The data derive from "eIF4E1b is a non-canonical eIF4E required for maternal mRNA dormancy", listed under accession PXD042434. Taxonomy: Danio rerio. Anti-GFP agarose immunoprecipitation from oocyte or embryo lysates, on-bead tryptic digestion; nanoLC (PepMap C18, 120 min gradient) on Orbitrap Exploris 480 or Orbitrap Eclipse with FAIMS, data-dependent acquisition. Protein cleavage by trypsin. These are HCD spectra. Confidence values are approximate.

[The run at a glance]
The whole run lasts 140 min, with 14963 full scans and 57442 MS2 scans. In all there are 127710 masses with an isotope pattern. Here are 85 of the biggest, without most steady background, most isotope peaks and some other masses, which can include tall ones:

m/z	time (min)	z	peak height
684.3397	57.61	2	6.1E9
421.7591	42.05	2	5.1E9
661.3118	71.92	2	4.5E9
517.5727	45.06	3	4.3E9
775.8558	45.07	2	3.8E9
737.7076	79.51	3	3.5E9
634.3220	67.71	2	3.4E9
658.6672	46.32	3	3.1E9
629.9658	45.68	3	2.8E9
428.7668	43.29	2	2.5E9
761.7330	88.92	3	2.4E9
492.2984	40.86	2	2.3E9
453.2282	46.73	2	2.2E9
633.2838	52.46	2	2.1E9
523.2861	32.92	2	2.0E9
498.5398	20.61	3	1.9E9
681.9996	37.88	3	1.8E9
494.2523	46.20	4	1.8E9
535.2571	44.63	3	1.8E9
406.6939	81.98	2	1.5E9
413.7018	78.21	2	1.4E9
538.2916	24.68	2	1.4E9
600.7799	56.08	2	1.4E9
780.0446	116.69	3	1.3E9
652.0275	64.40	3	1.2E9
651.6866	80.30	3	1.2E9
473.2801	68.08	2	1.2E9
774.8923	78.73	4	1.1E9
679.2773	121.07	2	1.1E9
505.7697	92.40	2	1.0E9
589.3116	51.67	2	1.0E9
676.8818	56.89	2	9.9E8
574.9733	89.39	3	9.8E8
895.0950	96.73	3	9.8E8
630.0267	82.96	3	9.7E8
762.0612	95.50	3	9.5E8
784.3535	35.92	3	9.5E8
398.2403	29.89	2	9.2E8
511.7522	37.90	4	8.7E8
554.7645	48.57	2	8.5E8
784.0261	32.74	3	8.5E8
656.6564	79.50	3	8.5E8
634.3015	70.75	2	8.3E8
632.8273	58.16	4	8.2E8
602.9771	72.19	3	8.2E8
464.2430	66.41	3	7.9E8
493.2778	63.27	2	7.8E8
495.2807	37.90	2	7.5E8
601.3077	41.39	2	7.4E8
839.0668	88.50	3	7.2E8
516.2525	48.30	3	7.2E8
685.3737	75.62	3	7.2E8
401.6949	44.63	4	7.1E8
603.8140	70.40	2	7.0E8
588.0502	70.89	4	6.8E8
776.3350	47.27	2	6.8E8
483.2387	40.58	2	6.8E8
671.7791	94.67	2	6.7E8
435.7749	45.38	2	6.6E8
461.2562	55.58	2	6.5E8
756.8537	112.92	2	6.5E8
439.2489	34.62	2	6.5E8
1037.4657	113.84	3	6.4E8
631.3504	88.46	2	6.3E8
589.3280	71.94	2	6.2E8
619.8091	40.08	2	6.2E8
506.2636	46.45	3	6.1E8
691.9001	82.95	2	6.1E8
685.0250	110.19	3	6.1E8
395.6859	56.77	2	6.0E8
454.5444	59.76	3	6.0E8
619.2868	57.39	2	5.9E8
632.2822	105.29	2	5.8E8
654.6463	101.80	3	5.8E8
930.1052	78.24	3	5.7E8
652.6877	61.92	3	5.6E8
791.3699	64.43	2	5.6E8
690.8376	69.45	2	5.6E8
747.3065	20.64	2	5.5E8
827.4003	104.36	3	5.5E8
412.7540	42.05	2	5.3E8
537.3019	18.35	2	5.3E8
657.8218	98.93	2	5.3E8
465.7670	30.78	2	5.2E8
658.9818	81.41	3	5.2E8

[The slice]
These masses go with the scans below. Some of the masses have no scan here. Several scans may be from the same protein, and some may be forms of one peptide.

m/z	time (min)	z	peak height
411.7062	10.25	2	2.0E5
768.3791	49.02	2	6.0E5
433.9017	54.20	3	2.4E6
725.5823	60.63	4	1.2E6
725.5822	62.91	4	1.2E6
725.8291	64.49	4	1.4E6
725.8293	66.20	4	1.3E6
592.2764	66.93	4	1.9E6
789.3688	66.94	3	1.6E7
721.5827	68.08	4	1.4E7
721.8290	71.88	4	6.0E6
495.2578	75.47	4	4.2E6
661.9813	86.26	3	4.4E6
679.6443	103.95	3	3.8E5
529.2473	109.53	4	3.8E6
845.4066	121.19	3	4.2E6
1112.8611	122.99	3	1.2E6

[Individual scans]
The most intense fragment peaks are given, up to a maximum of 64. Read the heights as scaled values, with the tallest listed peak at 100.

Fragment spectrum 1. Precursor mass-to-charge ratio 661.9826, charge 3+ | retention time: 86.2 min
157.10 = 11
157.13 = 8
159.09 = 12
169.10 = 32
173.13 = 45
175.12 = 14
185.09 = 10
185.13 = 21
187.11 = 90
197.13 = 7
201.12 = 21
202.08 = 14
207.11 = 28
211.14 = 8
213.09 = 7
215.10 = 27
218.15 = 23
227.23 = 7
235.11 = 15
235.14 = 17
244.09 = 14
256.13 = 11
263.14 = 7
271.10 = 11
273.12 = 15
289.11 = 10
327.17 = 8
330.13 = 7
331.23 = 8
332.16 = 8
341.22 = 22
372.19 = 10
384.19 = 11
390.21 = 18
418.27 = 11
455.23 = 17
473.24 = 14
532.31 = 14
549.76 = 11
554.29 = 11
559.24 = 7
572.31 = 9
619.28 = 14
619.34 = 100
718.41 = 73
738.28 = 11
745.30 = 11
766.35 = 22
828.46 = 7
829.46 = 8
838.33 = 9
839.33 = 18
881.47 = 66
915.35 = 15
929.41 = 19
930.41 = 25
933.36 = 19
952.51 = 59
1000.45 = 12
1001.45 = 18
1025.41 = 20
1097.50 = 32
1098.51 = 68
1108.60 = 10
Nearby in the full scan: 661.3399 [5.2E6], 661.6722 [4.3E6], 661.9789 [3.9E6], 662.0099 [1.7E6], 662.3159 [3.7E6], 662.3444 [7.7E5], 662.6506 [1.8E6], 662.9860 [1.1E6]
Leading candidate: DVDQTEGMGVAYVSNSIAK
P(correct): 99%
Could also be: none
Source protein: Gelsolin (gsna, A0A8M9P366)
Fragment ions: int GV at 157.10, int IA-CO at 157.13, int IA at 185.13, a2 at 187.11, y2-NH3 at 201.12, int SN at 202.08, int AY-CO at 207.11, b2 at 215.10, y2 at 218.15, int AY at 235.11, int YV-CO at 235.14, int DQ at 244.09, int YV at 263.14, int SNS-H2O at 271.10, int SNS at 289.11, b3 at 330.13, y3 at 331.23, y4 at 418.27, y5 at 532.31, b5 at 559.24, y6 at 619.34, y7 at 718.41, b7 at 745.30, y8 at 881.47, b9-H2O at 915.35, b9 at 933.36, y9 at 952.51, y11 at 1108.60
Likely also present: TVSNAVITVPAYFNDSQR [z=3] - y1 at 175.12, y3 at 390.21, b5 at 473.24, b6 at 572.31, y5 at 619.28, y6 at 766.35, y7 at 929.41, y8 at 1000.45, y9 at 1097.50

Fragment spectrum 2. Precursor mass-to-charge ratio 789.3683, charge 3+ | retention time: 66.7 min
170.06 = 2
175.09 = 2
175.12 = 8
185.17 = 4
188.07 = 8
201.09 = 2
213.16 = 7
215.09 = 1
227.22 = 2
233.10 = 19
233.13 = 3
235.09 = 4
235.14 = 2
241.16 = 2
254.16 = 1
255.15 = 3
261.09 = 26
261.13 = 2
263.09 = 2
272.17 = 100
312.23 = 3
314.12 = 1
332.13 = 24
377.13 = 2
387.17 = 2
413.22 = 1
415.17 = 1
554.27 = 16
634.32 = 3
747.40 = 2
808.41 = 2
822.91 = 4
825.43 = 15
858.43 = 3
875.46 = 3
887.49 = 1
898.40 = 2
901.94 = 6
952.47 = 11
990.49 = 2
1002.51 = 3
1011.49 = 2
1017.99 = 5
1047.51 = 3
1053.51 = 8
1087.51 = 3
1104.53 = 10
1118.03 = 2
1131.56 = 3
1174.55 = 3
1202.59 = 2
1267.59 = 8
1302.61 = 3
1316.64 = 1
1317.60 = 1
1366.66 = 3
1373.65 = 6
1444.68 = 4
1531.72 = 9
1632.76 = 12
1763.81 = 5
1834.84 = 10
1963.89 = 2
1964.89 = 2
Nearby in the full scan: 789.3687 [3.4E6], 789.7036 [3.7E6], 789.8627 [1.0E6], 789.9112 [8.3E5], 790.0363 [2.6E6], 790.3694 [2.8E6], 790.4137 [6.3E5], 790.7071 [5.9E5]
Leading candidate: MEAMTSAAQYIQTDPANRDPR
P(correct): 99%
Could also be: none
Source protein: Gelsolin (gsna, A0A8M9P366)
Fragment ions: y1 at 175.12, int EA at 201.09, a2 at 233.10, y2-H2O at 254.16, y2-NH3 at 255.15, b2 at 261.09, y2 at 272.17, b3-H2O at 314.12, b3 at 332.13, y7 2+ at 413.22, int PANRD at 554.27, y7-NH3 at 808.41, y14 2+ at 822.91, y7 at 825.43, y15 2+ at 858.43, y16 2+ at 901.94, y17 2+ at 952.47, y18 2+ at 1017.99, y19 2+ at 1053.51, y20 2+ at 1118.03

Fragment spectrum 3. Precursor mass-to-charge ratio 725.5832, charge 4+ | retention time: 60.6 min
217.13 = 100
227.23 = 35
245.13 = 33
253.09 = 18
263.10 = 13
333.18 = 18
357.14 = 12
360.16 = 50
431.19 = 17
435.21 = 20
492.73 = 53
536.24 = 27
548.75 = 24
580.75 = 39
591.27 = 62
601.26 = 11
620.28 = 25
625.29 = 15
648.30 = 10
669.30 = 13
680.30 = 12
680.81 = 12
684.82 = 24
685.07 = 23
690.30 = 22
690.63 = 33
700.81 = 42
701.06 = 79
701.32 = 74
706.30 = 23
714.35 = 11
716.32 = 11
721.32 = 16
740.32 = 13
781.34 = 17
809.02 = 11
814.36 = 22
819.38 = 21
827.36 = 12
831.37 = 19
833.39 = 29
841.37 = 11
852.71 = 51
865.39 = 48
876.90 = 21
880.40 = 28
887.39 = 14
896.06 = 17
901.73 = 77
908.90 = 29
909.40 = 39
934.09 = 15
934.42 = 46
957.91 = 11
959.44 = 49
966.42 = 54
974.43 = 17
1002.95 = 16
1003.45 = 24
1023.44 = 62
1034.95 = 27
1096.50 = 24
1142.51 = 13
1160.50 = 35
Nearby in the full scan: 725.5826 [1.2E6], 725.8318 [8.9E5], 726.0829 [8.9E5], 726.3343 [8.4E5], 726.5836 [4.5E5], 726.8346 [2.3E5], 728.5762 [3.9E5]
Leading candidate: VPFDASTLHDSPAMAAQHGM[Oxidation]IDSGNGEK
P(correct): 99%
Could also be: none
Source protein: Gelsolin (gsna, A0A8M9P366)
Fragment ions: y3 at 333.18, int PFD at 360.16, int PFDA at 431.19, y11-CH4SO 2+ at 548.75, y11 2+ at 580.75, y6 at 591.27, b12-H2O 2+ at 625.29, y13-CH4SO 2+ at 648.30, y13 2+ at 680.30, y13 2+ isotope at 680.81, y20 3+ at 690.30, y20 3+ isotope at 690.63, y27 4+ at 700.81, y27 4+ isotope at 701.06, y27 4+ 2nd isotope at 701.32, y7 at 706.30, prec-NH3 4+ at 721.32, y15 2+ at 781.34, y24 3+ at 814.36, y8 at 819.38, y17-CH4SO 2+ at 833.39, y25 3+ at 852.71, y17 2+ at 865.39, y18-CH4SO 2+ at 876.90, y26 3+ at 901.73, y18 2+ at 908.90, y18 2+ isotope at 909.40, y27 3+ at 934.09, y27 3+ isotope at 934.42, y19-NH3 2+ at 957.91, y10-CH4SO at 959.44, y9 at 966.42, y20-CH4SO 2+ at 1002.95, y20-CH4SO 2+ isotope at 1003.45, y10 at 1023.44, y20 2+ at 1034.95, y11-CH4SO at 1096.50, y11 at 1160.50

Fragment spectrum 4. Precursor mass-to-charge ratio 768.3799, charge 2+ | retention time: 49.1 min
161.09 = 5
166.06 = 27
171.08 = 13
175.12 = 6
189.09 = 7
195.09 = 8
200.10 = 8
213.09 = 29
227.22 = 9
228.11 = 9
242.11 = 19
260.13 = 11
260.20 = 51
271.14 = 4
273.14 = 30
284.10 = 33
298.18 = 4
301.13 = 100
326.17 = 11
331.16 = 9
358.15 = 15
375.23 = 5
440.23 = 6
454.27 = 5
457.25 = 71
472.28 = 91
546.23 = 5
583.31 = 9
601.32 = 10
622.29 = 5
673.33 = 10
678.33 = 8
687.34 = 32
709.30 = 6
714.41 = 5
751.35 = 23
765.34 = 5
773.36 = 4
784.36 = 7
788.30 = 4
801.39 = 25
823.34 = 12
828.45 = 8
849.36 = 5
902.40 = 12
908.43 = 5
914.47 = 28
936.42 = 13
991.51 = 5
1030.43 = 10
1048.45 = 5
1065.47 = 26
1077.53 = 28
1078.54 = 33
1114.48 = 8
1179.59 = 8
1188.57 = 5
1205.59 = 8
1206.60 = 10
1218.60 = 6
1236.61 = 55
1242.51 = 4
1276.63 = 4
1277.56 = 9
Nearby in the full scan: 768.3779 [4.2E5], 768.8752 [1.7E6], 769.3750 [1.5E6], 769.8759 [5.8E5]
Leading candidate: TSAAQYIQTDPANR
P(correct): 99%
Could also be: none
Source protein: Gelsolin (gsna, A0A8M9P366)
Fragment ions: a2 at 161.09, b2-H2O at 171.08, y1 at 175.12, b2 at 189.09, b3-H2O at 242.11, b3 at 260.13, int AAQ at 271.14, b4 at 331.16, y4-NH3 at 440.23, y4 at 457.25, b6 at 622.29, y6 at 673.33, y7-NH3 at 784.36, y7 at 801.39, y8 at 914.47, y9 at 1077.53, y9 isotope at 1078.54, y10-NH3 at 1188.57, y10 at 1205.59, y10 isotope at 1206.60, y11 at 1276.63

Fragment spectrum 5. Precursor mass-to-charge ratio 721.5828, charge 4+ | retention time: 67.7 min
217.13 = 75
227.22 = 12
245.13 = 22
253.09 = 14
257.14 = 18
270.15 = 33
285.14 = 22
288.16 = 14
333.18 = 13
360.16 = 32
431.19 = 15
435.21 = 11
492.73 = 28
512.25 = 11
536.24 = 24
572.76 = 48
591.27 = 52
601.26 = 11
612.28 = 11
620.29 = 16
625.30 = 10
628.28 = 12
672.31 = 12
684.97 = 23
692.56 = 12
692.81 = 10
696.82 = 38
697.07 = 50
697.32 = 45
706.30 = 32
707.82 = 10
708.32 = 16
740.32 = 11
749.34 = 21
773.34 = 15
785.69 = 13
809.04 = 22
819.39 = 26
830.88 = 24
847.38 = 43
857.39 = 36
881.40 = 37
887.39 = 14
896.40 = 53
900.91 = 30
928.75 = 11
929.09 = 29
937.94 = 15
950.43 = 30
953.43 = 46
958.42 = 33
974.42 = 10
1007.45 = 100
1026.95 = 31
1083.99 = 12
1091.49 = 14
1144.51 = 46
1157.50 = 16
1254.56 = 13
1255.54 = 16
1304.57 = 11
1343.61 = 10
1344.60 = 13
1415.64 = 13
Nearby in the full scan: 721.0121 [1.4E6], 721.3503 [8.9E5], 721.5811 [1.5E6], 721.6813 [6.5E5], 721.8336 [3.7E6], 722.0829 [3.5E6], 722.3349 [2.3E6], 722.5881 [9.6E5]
Relative to scan 3, the neutral mass is about 16.00 Da lighter. The peaks in common include scan 3's y3, y6, y7 and y8. Shifted by that mass, divided by the ion's charge: scan 3's y9 to 950.43, y10 to 1007.45, y11 to 1144.51, y11 2+ to 572.76, y13 2+ to 672.31.
Leading candidate: VPFDASTLHDSPAMAAQHGMIDSGNGEK
P(correct): 99%
Could also be: none
Source protein: Gelsolin (gsna, A0A8M9P366)
Fragment ions: int PF-CO at 217.13, int PF at 245.13, int HD at 253.09, y3 at 333.18, int PFD at 360.16, int PFDA at 431.19, b5-H2O at 512.25, y11 2+ at 572.76, y6 at 591.27, b12-H2O 2+ at 625.30, y12-NH3 2+ at 628.28, y13 2+ at 672.31, y20 3+ at 684.97, y27 4+ at 696.82, y27 4+ isotope at 697.07, y27 4+ 2nd isotope at 697.32, y7 at 706.30, y14 2+ at 707.82, y14 2+ isotope at 708.32, y15 2+ at 773.34, y24 3+ at 809.04, y8 at 819.39, y25 3+ at 847.38, y17 2+ at 857.39, y26 3+ at 896.40, y18 2+ at 900.91, y27 3+ at 928.75, y27 3+ isotope at 929.09, y9 at 950.43, y19 2+ at 958.42, y10 at 1007.45, y20 2+ at 1026.95, y11 at 1144.51, y12-H2O at 1254.56, y12-NH3 at 1255.54, y13 at 1343.61

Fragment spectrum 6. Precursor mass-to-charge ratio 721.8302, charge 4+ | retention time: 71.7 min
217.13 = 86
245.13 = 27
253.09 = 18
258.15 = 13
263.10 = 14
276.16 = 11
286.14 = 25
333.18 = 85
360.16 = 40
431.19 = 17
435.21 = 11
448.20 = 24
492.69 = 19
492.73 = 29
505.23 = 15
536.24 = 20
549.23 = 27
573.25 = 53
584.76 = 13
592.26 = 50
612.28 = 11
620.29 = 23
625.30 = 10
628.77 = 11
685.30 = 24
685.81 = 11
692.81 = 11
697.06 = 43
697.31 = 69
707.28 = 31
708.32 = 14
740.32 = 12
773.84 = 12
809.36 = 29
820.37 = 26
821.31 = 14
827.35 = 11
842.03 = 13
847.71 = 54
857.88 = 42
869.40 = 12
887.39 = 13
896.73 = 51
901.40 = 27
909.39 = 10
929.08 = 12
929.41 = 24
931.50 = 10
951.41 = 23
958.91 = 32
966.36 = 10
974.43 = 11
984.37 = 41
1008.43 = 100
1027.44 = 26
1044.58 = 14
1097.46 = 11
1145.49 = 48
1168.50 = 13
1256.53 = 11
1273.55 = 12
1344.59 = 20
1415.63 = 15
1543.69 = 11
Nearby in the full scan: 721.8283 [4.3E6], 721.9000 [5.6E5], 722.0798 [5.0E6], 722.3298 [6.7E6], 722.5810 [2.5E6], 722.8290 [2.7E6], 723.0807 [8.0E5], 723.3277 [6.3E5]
Relative to scan 5, the neutral mass is about 0.99 Da heavier. Shared peaks include that scan's y3. Shifted by that mass: that scan's y6 to 592.26, y7 to 707.28, y8 to 820.37, y9 to 951.41, y10 to 1008.43.
Leading candidate: VPFDASTLHDSPAMAAQHGMIDSGN[Deamidated]GEK
P(correct): 99%
Could also be: none
Source protein: Gelsolin (gsna, A0A8M9P366)
Fragment ions: int PF-CO at 217.13, int PF at 245.13, int HD at 253.09, y2-H2O at 258.15, int FD at 263.10, y2 at 276.16, y3 at 333.18, int PFD at 360.16, int PFDA at 431.19, y4 at 448.20, y5 at 505.23, y11 2+ at 573.25, y6 at 592.26, b12-H2O 2+ at 625.30, y12-NH3 2+ at 628.77, y20 3+ at 685.30, y27 4+ at 697.06, y27 4+ isotope at 697.31, y7 at 707.28, y14 2+ at 708.32, y15 2+ at 773.84, y16 2+ at 809.36, y8 at 820.37, y25 3+ at 847.71, y17 2+ at 857.88, y26 3+ at 896.73, y18 2+ at 901.40, y27 3+ at 929.08, y27 3+ isotope at 929.41, y9 at 951.41, y19 2+ at 958.91, y10 at 1008.43, y20 2+ at 1027.44, y11 at 1145.49, y12-NH3 at 1256.53, y12 at 1273.55, y13 at 1344.59, y14 at 1415.63

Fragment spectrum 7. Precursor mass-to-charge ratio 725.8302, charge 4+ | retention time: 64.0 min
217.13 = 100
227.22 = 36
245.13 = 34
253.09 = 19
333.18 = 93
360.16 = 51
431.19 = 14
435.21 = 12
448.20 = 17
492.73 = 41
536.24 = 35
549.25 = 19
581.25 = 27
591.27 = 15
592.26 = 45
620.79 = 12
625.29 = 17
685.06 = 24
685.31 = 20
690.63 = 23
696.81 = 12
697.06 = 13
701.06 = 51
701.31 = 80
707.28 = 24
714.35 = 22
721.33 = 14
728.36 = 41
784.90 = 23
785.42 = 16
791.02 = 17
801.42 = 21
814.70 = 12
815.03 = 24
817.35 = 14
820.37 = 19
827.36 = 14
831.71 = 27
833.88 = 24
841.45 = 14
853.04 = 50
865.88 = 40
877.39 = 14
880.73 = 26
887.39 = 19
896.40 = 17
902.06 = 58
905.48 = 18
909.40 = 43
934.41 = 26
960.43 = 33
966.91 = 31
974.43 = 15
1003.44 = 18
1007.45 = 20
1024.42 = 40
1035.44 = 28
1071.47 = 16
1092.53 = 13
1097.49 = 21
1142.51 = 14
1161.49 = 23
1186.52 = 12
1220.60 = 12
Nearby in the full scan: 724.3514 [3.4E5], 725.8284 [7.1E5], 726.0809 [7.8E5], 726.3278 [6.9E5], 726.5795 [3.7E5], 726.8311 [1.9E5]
Against scan 3, this peptide measures about 0.99 Da heavier. Recurring here: that scan's y3. Moved by the same mass: scan 3's y6 to 592.26, y7 to 707.28, y8 to 820.37, y10 to 1024.42, y11 to 1161.49.
Leading candidate: VPFDASTLHDSPAMAAQHGM[Oxidation]IDSGN[Deamidated]GEK
P(correct): 98%
Could also be: none
Source protein: Gelsolin (gsna, A0A8M9P366)
Fragment ions: y3 at 333.18, int PFD at 360.16, int PFDA at 431.19, y4 at 448.20, y11-CH4SO 2+ at 549.25, y11 2+ at 581.25, y6 at 592.26, b12-H2O 2+ at 625.29, y20 3+ at 690.63, y27 4+ at 701.06, y27 4+ isotope at 701.31, y7 at 707.28, prec-H2O 4+ at 721.33, y23 3+ at 791.02, y24 3+ at 814.70, y24 3+ isotope at 815.03, y16 2+ at 817.35, y8 at 820.37, y17-CH4SO 2+ at 833.88, y25 3+ at 853.04, y17 2+ at 865.88, y26 3+ at 902.06, y18 2+ at 909.40, y27 3+ at 934.41, y10-CH4SO at 960.43, y19 2+ at 966.91, y20-CH4SO 2+ at 1003.44, y10 at 1024.42, y20 2+ at 1035.44, y11-CH4SO at 1097.49, y22 2+ at 1142.51, y11 at 1161.49

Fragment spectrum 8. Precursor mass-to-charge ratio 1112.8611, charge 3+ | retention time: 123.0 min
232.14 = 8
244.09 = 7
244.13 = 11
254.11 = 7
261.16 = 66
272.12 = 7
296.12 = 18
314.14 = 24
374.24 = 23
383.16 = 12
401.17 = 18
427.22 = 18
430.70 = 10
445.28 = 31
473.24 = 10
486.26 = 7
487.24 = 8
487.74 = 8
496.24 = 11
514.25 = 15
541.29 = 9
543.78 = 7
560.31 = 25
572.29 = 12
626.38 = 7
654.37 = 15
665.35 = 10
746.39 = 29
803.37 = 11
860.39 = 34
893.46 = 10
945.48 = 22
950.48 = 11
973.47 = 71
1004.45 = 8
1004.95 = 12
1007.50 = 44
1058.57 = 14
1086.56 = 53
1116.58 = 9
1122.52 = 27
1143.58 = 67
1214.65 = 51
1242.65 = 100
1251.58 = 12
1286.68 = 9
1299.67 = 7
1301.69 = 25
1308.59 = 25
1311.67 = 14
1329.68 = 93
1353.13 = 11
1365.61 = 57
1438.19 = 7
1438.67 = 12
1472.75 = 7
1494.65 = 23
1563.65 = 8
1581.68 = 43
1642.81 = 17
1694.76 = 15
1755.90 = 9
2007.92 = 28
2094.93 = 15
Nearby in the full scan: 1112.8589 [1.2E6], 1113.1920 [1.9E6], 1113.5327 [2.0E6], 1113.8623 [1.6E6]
Leading candidate: RGAQQLC[+45.9877]GILGVSPSELSEGGEDGGFWDALGGK
P(correct): 90%
Could also be: none
Source protein: Gelsolin (gsna, A0A8M9P366)
Fragment ions: int EGG at 244.09, y3-NH3 at 244.13, int SPS-H2O at 254.11, y3 at 261.16, int SPS at 272.12, int PSE-H2O at 296.12, int PSE at 314.14, y4 at 374.24, int SPSE at 401.17, int PSEL at 427.22, b8 2+ at 430.70, y5 at 445.28, b9 2+ at 487.24, b9 2+ isotope at 487.74, int PSELS at 514.25, b5 at 541.29, b10 2+ at 543.78, y6 at 560.31, b11 2+ at 572.29, a6 at 626.38, b6 at 654.37, b13 2+ at 665.35, y7 at 746.39, b7 at 803.37, b8 at 860.39, y8 at 893.46, a9 at 945.48, y9 at 950.48, b9 at 973.47, y20 2+ at 1004.45, y20 2+ isotope at 1004.95, y10 at 1007.50, b10 at 1086.56, y11 at 1122.52, b11 at 1143.58, a12 at 1214.65, b12 at 1242.65, y12 at 1251.58, a13 at 1301.69, y13 at 1308.59, b13-H2O at 1311.67, b13 at 1329.68, y14 at 1365.61, y15 at 1494.65, y16 at 1581.68, b16 at 1642.81, y17 at 1694.76, b17 at 1755.90, y20 at 2007.92, y21 at 2094.93

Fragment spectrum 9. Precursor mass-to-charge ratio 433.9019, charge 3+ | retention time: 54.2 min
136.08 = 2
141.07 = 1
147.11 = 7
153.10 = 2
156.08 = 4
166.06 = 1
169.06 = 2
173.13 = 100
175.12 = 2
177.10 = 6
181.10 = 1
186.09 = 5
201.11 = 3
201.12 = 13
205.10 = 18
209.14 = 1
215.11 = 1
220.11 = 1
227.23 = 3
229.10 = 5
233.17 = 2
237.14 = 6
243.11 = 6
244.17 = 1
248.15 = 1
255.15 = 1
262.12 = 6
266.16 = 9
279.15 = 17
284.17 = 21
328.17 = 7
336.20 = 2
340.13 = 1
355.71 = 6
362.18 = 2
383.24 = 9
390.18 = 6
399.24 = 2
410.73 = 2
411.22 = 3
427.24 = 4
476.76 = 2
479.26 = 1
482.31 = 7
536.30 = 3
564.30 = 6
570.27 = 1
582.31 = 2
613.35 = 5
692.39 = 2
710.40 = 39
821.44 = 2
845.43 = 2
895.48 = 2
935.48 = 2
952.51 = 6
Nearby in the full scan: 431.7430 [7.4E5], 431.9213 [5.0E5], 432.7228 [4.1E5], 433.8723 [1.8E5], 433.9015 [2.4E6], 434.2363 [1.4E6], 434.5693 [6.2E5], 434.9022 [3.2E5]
Leading candidate: SLFGGQPMVVHK
P(correct): 99%
Could also be: none
Source protein: Gelsolin (gsna, A0A8M9P366)
Fragment ions: y1 at 147.11, a2 at 173.13, int FG-CO at 177.10, int GQ at 186.09, int PM-CO at 201.11, b2 at 201.12, int FG at 205.10, int VH-CO at 209.14, int PM at 229.10, int VH at 237.14, int GGQ at 243.11, int FGG at 262.12, y2-H2O at 266.16, y2 at 284.17, int PMV at 328.17, int VVH at 336.20, y6 2+ at 355.71, y3 at 383.24, int FGGQ at 390.18, y7-NH3 2+ at 411.22, int PMVV at 427.24, y9 2+ at 476.76, y4 at 482.31, int PMVVH at 564.30, y5 at 613.35, y6 at 710.40, y7-NH3 at 821.44, y8 at 895.48, y9-NH3 at 935.48, y9 at 952.51

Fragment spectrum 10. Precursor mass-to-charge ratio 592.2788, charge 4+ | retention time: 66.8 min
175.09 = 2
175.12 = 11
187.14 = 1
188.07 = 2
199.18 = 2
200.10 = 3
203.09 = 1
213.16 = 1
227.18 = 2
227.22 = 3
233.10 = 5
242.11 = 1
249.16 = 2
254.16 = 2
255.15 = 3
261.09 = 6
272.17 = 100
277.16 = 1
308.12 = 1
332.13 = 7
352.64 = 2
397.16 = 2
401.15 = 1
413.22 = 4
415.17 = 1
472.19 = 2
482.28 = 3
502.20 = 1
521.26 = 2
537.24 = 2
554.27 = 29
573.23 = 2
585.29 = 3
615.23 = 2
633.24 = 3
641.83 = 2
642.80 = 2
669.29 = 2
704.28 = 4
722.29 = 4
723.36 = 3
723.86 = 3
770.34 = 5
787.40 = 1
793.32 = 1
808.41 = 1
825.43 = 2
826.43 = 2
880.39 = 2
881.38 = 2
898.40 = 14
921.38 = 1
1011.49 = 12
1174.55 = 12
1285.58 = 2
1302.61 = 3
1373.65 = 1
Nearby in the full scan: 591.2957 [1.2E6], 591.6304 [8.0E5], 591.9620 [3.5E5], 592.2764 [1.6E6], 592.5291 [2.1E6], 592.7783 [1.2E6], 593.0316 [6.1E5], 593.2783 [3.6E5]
Same neutral mass as scan 2, in a different charge state and at about the same time. Recurring here: scan 2's b2, b3, y1, y2, y7 and y7 2+.
Leading candidate: MEAMTSAAQYIQTDPANRDPR
P(correct): 99%
Could also be: none
Source protein: Gelsolin (gsna, A0A8M9P366)
Fragment ions: int AM-CO at 175.09, y1 at 175.12, int AQ at 200.10, int AM at 203.09, a2 at 233.10, int YI-CO at 249.16, y2-H2O at 254.16, y2-NH3 at 255.15, b2 at 261.09, y2 at 272.17, int YI at 277.16, b3 at 332.13, y7 2+ at 413.22, y9 2+ at 521.26, int PANRD at 554.27, y10 2+ at 585.29, b6-H2O at 633.24, y11 2+ at 641.83, b7-H2O at 704.28, b7 at 722.29, y12 2+ at 723.36, y12 2+ isotope at 723.86, y13 2+ at 787.40, b8 at 793.32, y7-NH3 at 808.41, y7 at 825.43, b9 at 921.38

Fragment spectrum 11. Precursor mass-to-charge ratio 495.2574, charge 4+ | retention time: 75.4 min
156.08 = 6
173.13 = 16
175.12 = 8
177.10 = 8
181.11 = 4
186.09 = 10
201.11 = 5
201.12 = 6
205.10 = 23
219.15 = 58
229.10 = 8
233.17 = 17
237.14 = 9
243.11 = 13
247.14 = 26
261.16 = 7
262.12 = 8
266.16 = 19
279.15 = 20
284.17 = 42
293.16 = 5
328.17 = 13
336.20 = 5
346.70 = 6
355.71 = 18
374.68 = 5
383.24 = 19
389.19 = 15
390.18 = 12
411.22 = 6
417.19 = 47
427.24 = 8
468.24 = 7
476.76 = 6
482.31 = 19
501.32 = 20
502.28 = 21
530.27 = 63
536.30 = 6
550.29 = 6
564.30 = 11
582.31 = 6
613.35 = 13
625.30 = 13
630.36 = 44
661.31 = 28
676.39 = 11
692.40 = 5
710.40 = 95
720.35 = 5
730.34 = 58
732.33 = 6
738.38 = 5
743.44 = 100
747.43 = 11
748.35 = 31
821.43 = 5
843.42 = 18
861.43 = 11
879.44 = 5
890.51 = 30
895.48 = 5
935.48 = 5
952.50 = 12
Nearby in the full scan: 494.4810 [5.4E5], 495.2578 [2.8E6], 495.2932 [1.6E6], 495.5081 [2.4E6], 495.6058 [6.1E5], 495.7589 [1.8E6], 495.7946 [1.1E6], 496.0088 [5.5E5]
Against scan 9, the neutral mass is about 678.32 Da heavier. Recurring here: that scan's y3, y4, y5, y6, y6 2+, y8, y9 and y9 2+. Shifted by that mass: scan 9's b2 to 879.44 (b8 here).
Leading candidate: EPAHLMSLFGGQPMVVHK
P(correct): 90%
Could also be: none
Source protein: Gelsolin (gsna, A0A8M9P366)
Fragment ions: int GGQ at 243.11, int FGG at 262.12, y2-H2O at 266.16, y2 at 284.17, int PMV at 328.17, int VVH at 336.20, y6 2+ at 355.71, b7-H2O 2+ at 374.68, y3 at 383.24, int FGGQ at 390.18, y7-NH3 2+ at 411.22, b4-H2O at 417.19, int PMVV at 427.24, y9-NH3 2+ at 468.24, y9 2+ at 476.76, y4 at 482.31, b5-H2O at 530.27, y10 2+ at 550.29, int PMVVH at 564.30, y5 at 613.35, b6-H2O at 661.31, y6 at 710.40, b7-H2O at 748.35, y7-NH3 at 821.43, b8-H2O at 861.43, b8 at 879.44, y8 at 895.48, y9-NH3 at 935.48, y9 at 952.50
Likely also present: KYDAFLASESLIK [z=3] - b5 at 625.30, y6 at 676.39, b6 at 738.38, y7 at 747.43

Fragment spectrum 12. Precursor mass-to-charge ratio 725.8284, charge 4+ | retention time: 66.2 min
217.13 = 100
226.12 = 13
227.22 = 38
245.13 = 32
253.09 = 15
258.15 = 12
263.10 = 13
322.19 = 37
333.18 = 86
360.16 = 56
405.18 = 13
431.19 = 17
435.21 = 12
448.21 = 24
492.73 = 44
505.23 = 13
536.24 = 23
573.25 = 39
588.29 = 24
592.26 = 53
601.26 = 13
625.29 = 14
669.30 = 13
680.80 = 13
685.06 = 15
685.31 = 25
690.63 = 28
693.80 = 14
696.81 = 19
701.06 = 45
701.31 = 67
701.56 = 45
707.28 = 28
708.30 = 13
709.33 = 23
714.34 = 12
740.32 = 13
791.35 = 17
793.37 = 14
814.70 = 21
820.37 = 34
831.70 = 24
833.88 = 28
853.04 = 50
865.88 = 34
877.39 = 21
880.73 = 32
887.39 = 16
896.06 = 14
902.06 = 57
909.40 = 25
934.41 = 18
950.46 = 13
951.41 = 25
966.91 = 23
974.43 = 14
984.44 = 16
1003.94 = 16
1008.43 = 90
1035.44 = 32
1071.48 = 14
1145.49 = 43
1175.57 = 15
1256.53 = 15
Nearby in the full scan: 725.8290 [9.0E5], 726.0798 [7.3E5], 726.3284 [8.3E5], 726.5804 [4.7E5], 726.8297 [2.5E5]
The same precursor as scan 7, but 2 min later. A modification may sit on another residue here, which would move the fragments between the two sites. The peaks in common include scan 7's y19 2+, y20 2+, y20 3+, y24 3+, y25 3+, y26 3+, y27 3+ and y27 4+.
Leading candidate: VPFDASTLHDSPAM[Oxidation]AAQHGMIDSGN[Deamidated]GEK
P(correct): 90%
Could also be: VPFDASTLHDSP[Oxidation]AMAAQHGMIDSGN[Deamidated]GEK [10%]
Too few site-determining ions to place the modification firmly.
Source protein: Gelsolin (gsna, A0A8M9P366)
Fragment ions (first sequence): int PF-CO at 217.13, int PF at 245.13, int HD at 253.09, y2-H2O at 258.15, int FD at 263.10, y3 at 333.18, int PFD at 360.16, int PFDA at 431.19, y4 at 448.21, y5 at 505.23, y11 2+ at 573.25, y6 at 592.26, b12-H2O 2+ at 625.29, y20 3+ at 690.63, y27 4+ at 701.06, y27 4+ isotope at 701.31, y27 4+ 2nd isotope at 701.56, y7 at 707.28, y24 3+ at 814.70, y8 at 820.37, y17-CH4SO 2+ at 833.88, y25 3+ at 853.04, y17 2+ at 865.88, y18-CH4SO 2+ at 877.39, y26 3+ at 902.06, y18 2+ at 909.40, y27 3+ at 934.41, y9 at 951.41, y19 2+ at 966.91, y10 at 1008.43, y20 2+ at 1035.44, y11 at 1145.49, y12-NH3 at 1256.53

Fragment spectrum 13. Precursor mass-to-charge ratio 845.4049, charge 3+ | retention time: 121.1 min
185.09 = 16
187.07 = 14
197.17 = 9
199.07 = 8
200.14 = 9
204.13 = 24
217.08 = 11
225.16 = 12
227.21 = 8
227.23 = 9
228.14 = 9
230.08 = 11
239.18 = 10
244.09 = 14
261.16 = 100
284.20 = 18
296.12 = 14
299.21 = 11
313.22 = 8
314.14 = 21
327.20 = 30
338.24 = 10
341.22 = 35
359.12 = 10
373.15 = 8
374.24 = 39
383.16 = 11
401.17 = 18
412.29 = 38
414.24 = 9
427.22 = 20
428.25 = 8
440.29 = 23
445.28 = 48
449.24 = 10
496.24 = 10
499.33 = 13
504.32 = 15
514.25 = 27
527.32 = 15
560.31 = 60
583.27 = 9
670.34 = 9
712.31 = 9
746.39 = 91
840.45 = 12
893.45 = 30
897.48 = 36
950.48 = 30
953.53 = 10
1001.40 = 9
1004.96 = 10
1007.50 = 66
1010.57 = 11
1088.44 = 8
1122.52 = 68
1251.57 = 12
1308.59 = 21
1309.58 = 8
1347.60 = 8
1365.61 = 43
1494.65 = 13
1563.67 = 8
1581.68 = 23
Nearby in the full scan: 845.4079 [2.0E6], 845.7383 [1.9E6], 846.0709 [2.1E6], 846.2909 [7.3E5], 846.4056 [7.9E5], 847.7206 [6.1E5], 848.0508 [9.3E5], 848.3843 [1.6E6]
Compared with scan 8, the neutral mass is about 802.37 Da lighter. The peaks in common include that scan's y9, y10, y11, y12, y13, y14, y15 and y16. Moved by the same mass: that scan's b11 to 341.22 (b4 here), b12 to 440.29 (b5 here), b13 to 527.32 (b6 here), b16 to 840.45 (b9 here), b17 to 953.53 (b10 here).
Leading candidate: GILGVSPSELSEGGEDGGFWDALGGK
P(correct): 99%
Could also be: none
Source protein: Gelsolin (gsna, A0A8M9P366)
Fragment ions: int SP at 185.09, int EG at 187.07, int SE-H2O at 199.07, y2 at 204.13, int SE at 217.08, int LGG at 228.14, int DGG at 230.08, int EGG at 244.09, y3 at 261.16, b3 at 284.20, int PSE-H2O at 296.12, a4 at 313.22, int PSE at 314.14, b4 at 341.22, int GGED at 359.12, int WDA at 373.15, y4 at 374.24, int SPSE at 401.17, a5 at 412.29, int PSEL at 427.22, y5-NH3 at 428.25, b5 at 440.29, y5 at 445.28, a6 at 499.33, int PSELS at 514.25, b6 at 527.32, y6 at 560.31, y7 at 746.39, b9 at 840.45, y8 at 893.45, y9 at 950.48, b10 at 953.53, y10 at 1007.50, y11 at 1122.52, y12 at 1251.57, y13 at 1308.59, y14-H2O at 1347.60, y14 at 1365.61, y15 at 1494.65, y16-H2O at 1563.67, y16 at 1581.68

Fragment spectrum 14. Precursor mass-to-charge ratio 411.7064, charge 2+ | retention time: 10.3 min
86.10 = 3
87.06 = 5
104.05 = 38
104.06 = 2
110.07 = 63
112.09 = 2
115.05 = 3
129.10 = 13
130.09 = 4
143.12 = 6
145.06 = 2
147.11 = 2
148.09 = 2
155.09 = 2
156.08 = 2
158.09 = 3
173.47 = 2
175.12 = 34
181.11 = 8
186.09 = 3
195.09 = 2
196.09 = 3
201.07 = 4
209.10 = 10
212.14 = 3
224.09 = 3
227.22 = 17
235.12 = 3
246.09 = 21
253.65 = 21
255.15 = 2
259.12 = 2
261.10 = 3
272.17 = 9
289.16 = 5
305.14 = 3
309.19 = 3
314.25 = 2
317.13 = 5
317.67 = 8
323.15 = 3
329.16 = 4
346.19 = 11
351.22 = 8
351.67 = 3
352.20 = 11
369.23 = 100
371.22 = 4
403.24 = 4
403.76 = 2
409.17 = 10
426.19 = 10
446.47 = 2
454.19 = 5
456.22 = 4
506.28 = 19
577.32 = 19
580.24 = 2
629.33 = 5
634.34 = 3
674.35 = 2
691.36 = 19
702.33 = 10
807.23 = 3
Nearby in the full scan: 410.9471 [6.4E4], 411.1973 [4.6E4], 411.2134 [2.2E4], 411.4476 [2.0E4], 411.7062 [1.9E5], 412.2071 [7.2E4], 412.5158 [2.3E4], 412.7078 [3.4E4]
Leading candidate: MNAHPPR
P(correct): 99%
Could also be: none
Source protein: Gelsolin (gsna, A0A8M9P366)
Fragment ions: immonium N at 87.06, immonium M at 104.05, immonium H at 110.07, immonium R-NH3 at 112.09, y1-NH3 at 158.09, y1 at 175.12, int AH-CO at 181.11, int NA at 186.09, int AH at 209.10, int HP at 235.12, b2 at 246.09, y4 2+ at 253.65, y2-NH3 at 255.15, y2 at 272.17, y5 2+ at 289.16, b3 at 317.13, int NAH at 323.15, y6 2+ at 346.19, y3-H2O at 351.22, y3-NH3 at 352.20, y3 at 369.23, a4 at 426.19, b4 at 454.19, y4 at 506.28, y5 at 577.32, y6 at 691.36

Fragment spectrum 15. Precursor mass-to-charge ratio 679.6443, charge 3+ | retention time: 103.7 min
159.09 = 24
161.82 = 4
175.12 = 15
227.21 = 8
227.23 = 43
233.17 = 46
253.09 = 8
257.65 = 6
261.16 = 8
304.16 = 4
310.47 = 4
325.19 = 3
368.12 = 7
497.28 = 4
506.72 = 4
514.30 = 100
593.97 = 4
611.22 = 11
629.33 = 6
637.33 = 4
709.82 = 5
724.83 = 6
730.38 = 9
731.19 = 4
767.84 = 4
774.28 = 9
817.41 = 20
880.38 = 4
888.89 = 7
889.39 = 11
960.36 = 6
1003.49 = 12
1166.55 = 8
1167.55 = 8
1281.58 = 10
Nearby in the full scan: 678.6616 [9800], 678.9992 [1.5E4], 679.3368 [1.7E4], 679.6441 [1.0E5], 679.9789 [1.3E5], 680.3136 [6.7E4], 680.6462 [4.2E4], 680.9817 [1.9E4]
Leading candidate: FLGWDHDYWSTDPLER
P(correct): 99%
Could also be: none
Source protein: Gelsolin (gsna, A0A8M9P366)
Fragment ions: immonium W at 159.09, y1 at 175.12, a2 at 233.17, int DH at 253.09, y4 2+ at 257.65, b2 at 261.16, y2 at 304.16, int DHD at 368.12, y4-NH3 at 497.28, y4 at 514.30, y5 at 629.33, y11 2+ at 709.82, y6 at 730.38, y7 at 817.41, y14-NH3 2+ at 880.38, y14 2+ at 888.89, y14 2+ isotope at 889.39, y8 at 1003.49, y9 at 1166.55, y9 isotope at 1167.55, y10 at 1281.58

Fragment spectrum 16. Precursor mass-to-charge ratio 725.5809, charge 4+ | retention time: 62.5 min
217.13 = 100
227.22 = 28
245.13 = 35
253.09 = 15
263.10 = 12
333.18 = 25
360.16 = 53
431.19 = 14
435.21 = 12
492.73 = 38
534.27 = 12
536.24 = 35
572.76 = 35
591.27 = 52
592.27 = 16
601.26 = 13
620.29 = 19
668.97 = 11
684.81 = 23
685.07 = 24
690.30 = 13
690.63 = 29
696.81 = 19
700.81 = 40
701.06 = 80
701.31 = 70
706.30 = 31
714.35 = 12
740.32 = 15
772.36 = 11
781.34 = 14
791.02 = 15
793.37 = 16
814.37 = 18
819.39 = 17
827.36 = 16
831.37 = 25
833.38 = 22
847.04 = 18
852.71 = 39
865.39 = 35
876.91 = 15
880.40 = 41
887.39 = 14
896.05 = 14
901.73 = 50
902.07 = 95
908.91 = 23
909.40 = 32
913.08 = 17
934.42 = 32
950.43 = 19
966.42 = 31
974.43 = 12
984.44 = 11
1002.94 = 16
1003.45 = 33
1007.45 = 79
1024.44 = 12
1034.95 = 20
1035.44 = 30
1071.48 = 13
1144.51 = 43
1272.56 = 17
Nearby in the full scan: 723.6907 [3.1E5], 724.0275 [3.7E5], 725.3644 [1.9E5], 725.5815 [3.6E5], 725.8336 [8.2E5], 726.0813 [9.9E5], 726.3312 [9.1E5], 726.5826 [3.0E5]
The same precursor as scan 3, but 2 min later. A modification may sit on another residue here, which would move the fragments between the two sites. The peaks in common include that scan's y15 2+, y17 2+, y18 2+, y20 2+, y20 3+, y25 3+, y26 3+ and y27 4+.
Leading candidate: VPFDASTLHDSPAM[Oxidation]AAQHGMIDSGNGEK
P(correct): 99%
Could also be: none
Source protein: Gelsolin (gsna, A0A8M9P366)
Fragment ions: y3 at 333.18, int PFD at 360.16, int PFDA at 431.19, y11 2+ at 572.76, y6 at 591.27, y20 3+ at 690.30, y27 4+ at 700.81, y27 4+ isotope at 701.06, y27 4+ 2nd isotope at 701.31, y7 at 706.30, y15 2+ at 781.34, y8 at 819.39, y17-CH4SO 2+ at 833.38, y25 3+ at 852.71, y17 2+ at 865.39, y18-CH4SO 2+ at 876.91, y26 3+ at 901.73, y26 3+ isotope at 902.07, y18 2+ at 908.91, y18 2+ isotope at 909.40, y19-CH4SO 2+ at 934.42, y9 at 950.43, y19 2+ at 966.42, y20-CH4SO 2+ at 1002.94, y20-CH4SO 2+ isotope at 1003.45, y10 at 1007.45, y20 2+ at 1034.95, y20 2+ isotope at 1035.44, y11 at 1144.51, y12 at 1272.56

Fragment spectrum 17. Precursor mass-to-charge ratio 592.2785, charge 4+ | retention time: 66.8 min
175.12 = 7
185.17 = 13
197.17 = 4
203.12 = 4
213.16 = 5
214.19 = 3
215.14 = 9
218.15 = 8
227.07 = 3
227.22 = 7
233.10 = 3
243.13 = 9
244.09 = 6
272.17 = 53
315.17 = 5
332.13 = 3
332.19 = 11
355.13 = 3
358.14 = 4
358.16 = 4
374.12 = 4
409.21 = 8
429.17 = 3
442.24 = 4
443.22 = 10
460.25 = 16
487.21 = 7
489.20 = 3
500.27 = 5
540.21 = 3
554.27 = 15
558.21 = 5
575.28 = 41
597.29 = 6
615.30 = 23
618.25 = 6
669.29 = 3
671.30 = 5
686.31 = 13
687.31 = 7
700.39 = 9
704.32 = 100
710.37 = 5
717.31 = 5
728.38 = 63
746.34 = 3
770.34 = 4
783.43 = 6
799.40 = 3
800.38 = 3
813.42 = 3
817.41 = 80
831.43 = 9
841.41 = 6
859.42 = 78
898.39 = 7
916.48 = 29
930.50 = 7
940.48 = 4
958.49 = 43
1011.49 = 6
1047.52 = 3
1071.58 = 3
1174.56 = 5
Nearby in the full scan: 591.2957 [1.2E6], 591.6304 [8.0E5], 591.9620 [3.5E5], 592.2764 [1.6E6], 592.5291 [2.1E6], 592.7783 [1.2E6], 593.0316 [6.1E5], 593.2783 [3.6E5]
Same precursor as scan 10 and at about the same time. The peaks in common include that scan's b3, y1 and y2.
Leading candidate: MEAMTSAAQYIQTDPANRDPR
P(correct): 60%
Could also be: none
Source protein: Gelsolin (gsna, A0A8M9P366), if the peptide is right
Fragment ions: y1 at 175.12, a2 at 233.10, y2 at 272.17, b3 at 332.13, y6-H2O at 710.37, y6 at 728.38
Likely also present: KIEEDLMVIEDQNAK [z=3] - y2 at 218.15, y3 at 332.19, y4 at 460.25, b4 at 500.27, y5 at 575.28, b5 at 615.30, y6 at 704.32, y7 at 817.41, b7 at 859.42, y8 at 916.48, b8 at 958.49, y9 at 1047.52, b9 at 1071.58

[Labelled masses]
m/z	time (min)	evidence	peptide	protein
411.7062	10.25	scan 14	MNAHPPR	gsna
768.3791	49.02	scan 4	TSAAQYIQTDPANR	gsna
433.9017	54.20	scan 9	SLFGGQPMVVHK	gsna
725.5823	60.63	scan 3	VPFDASTLHDSPAMAAQHGM[Oxidation]IDSGNGEK	gsna
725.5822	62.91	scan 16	VPFDASTLHDSPAM[Oxidation]AAQHGMIDSGNGEK	gsna
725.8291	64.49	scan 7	VPFDASTLHDSPAMAAQHGM[Oxidation]IDSGN[Deamidated]GEK	gsna
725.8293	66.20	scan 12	VPFDASTLHDSPAM[Oxidation]AAQHGMIDSGN[Deamidated]GEK (site uncertain)	gsna
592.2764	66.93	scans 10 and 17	MEAMTSAAQYIQTDPANRDPR	gsna
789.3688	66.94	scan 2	MEAMTSAAQYIQTDPANRDPR	gsna
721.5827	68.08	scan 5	VPFDASTLHDSPAMAAQHGMIDSGNGEK	gsna
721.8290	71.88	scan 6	VPFDASTLHDSPAMAAQHGMIDSGN[Deamidated]GEK	gsna
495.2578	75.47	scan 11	EPAHLMSLFGGQPMVVHK	gsna
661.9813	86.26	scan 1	DVDQTEGMGVAYVSNSIAK	gsna
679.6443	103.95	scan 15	FLGWDHDYWSTDPLER	gsna
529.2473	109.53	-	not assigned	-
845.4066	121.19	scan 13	GILGVSPSELSEGGEDGGFWDALGGK	gsna
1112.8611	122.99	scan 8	RGAQQLC[+45.9877]GILGVSPSELSEGGEDGGFWDALGGK	gsna

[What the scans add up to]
- Scans 1, 2, 3, 4, 5, 6, 7, 8, 9, 10, 11, 12, 13, 14, 15 and 16: 10 peptides of Gelsolin (gsna, A0A8M9P366). These scans cover residues 346-364, 368-395, 488-505, 573-605, 618-624, 677-697 and 716-731 of its 738 residues. Scan 17 may belong here too.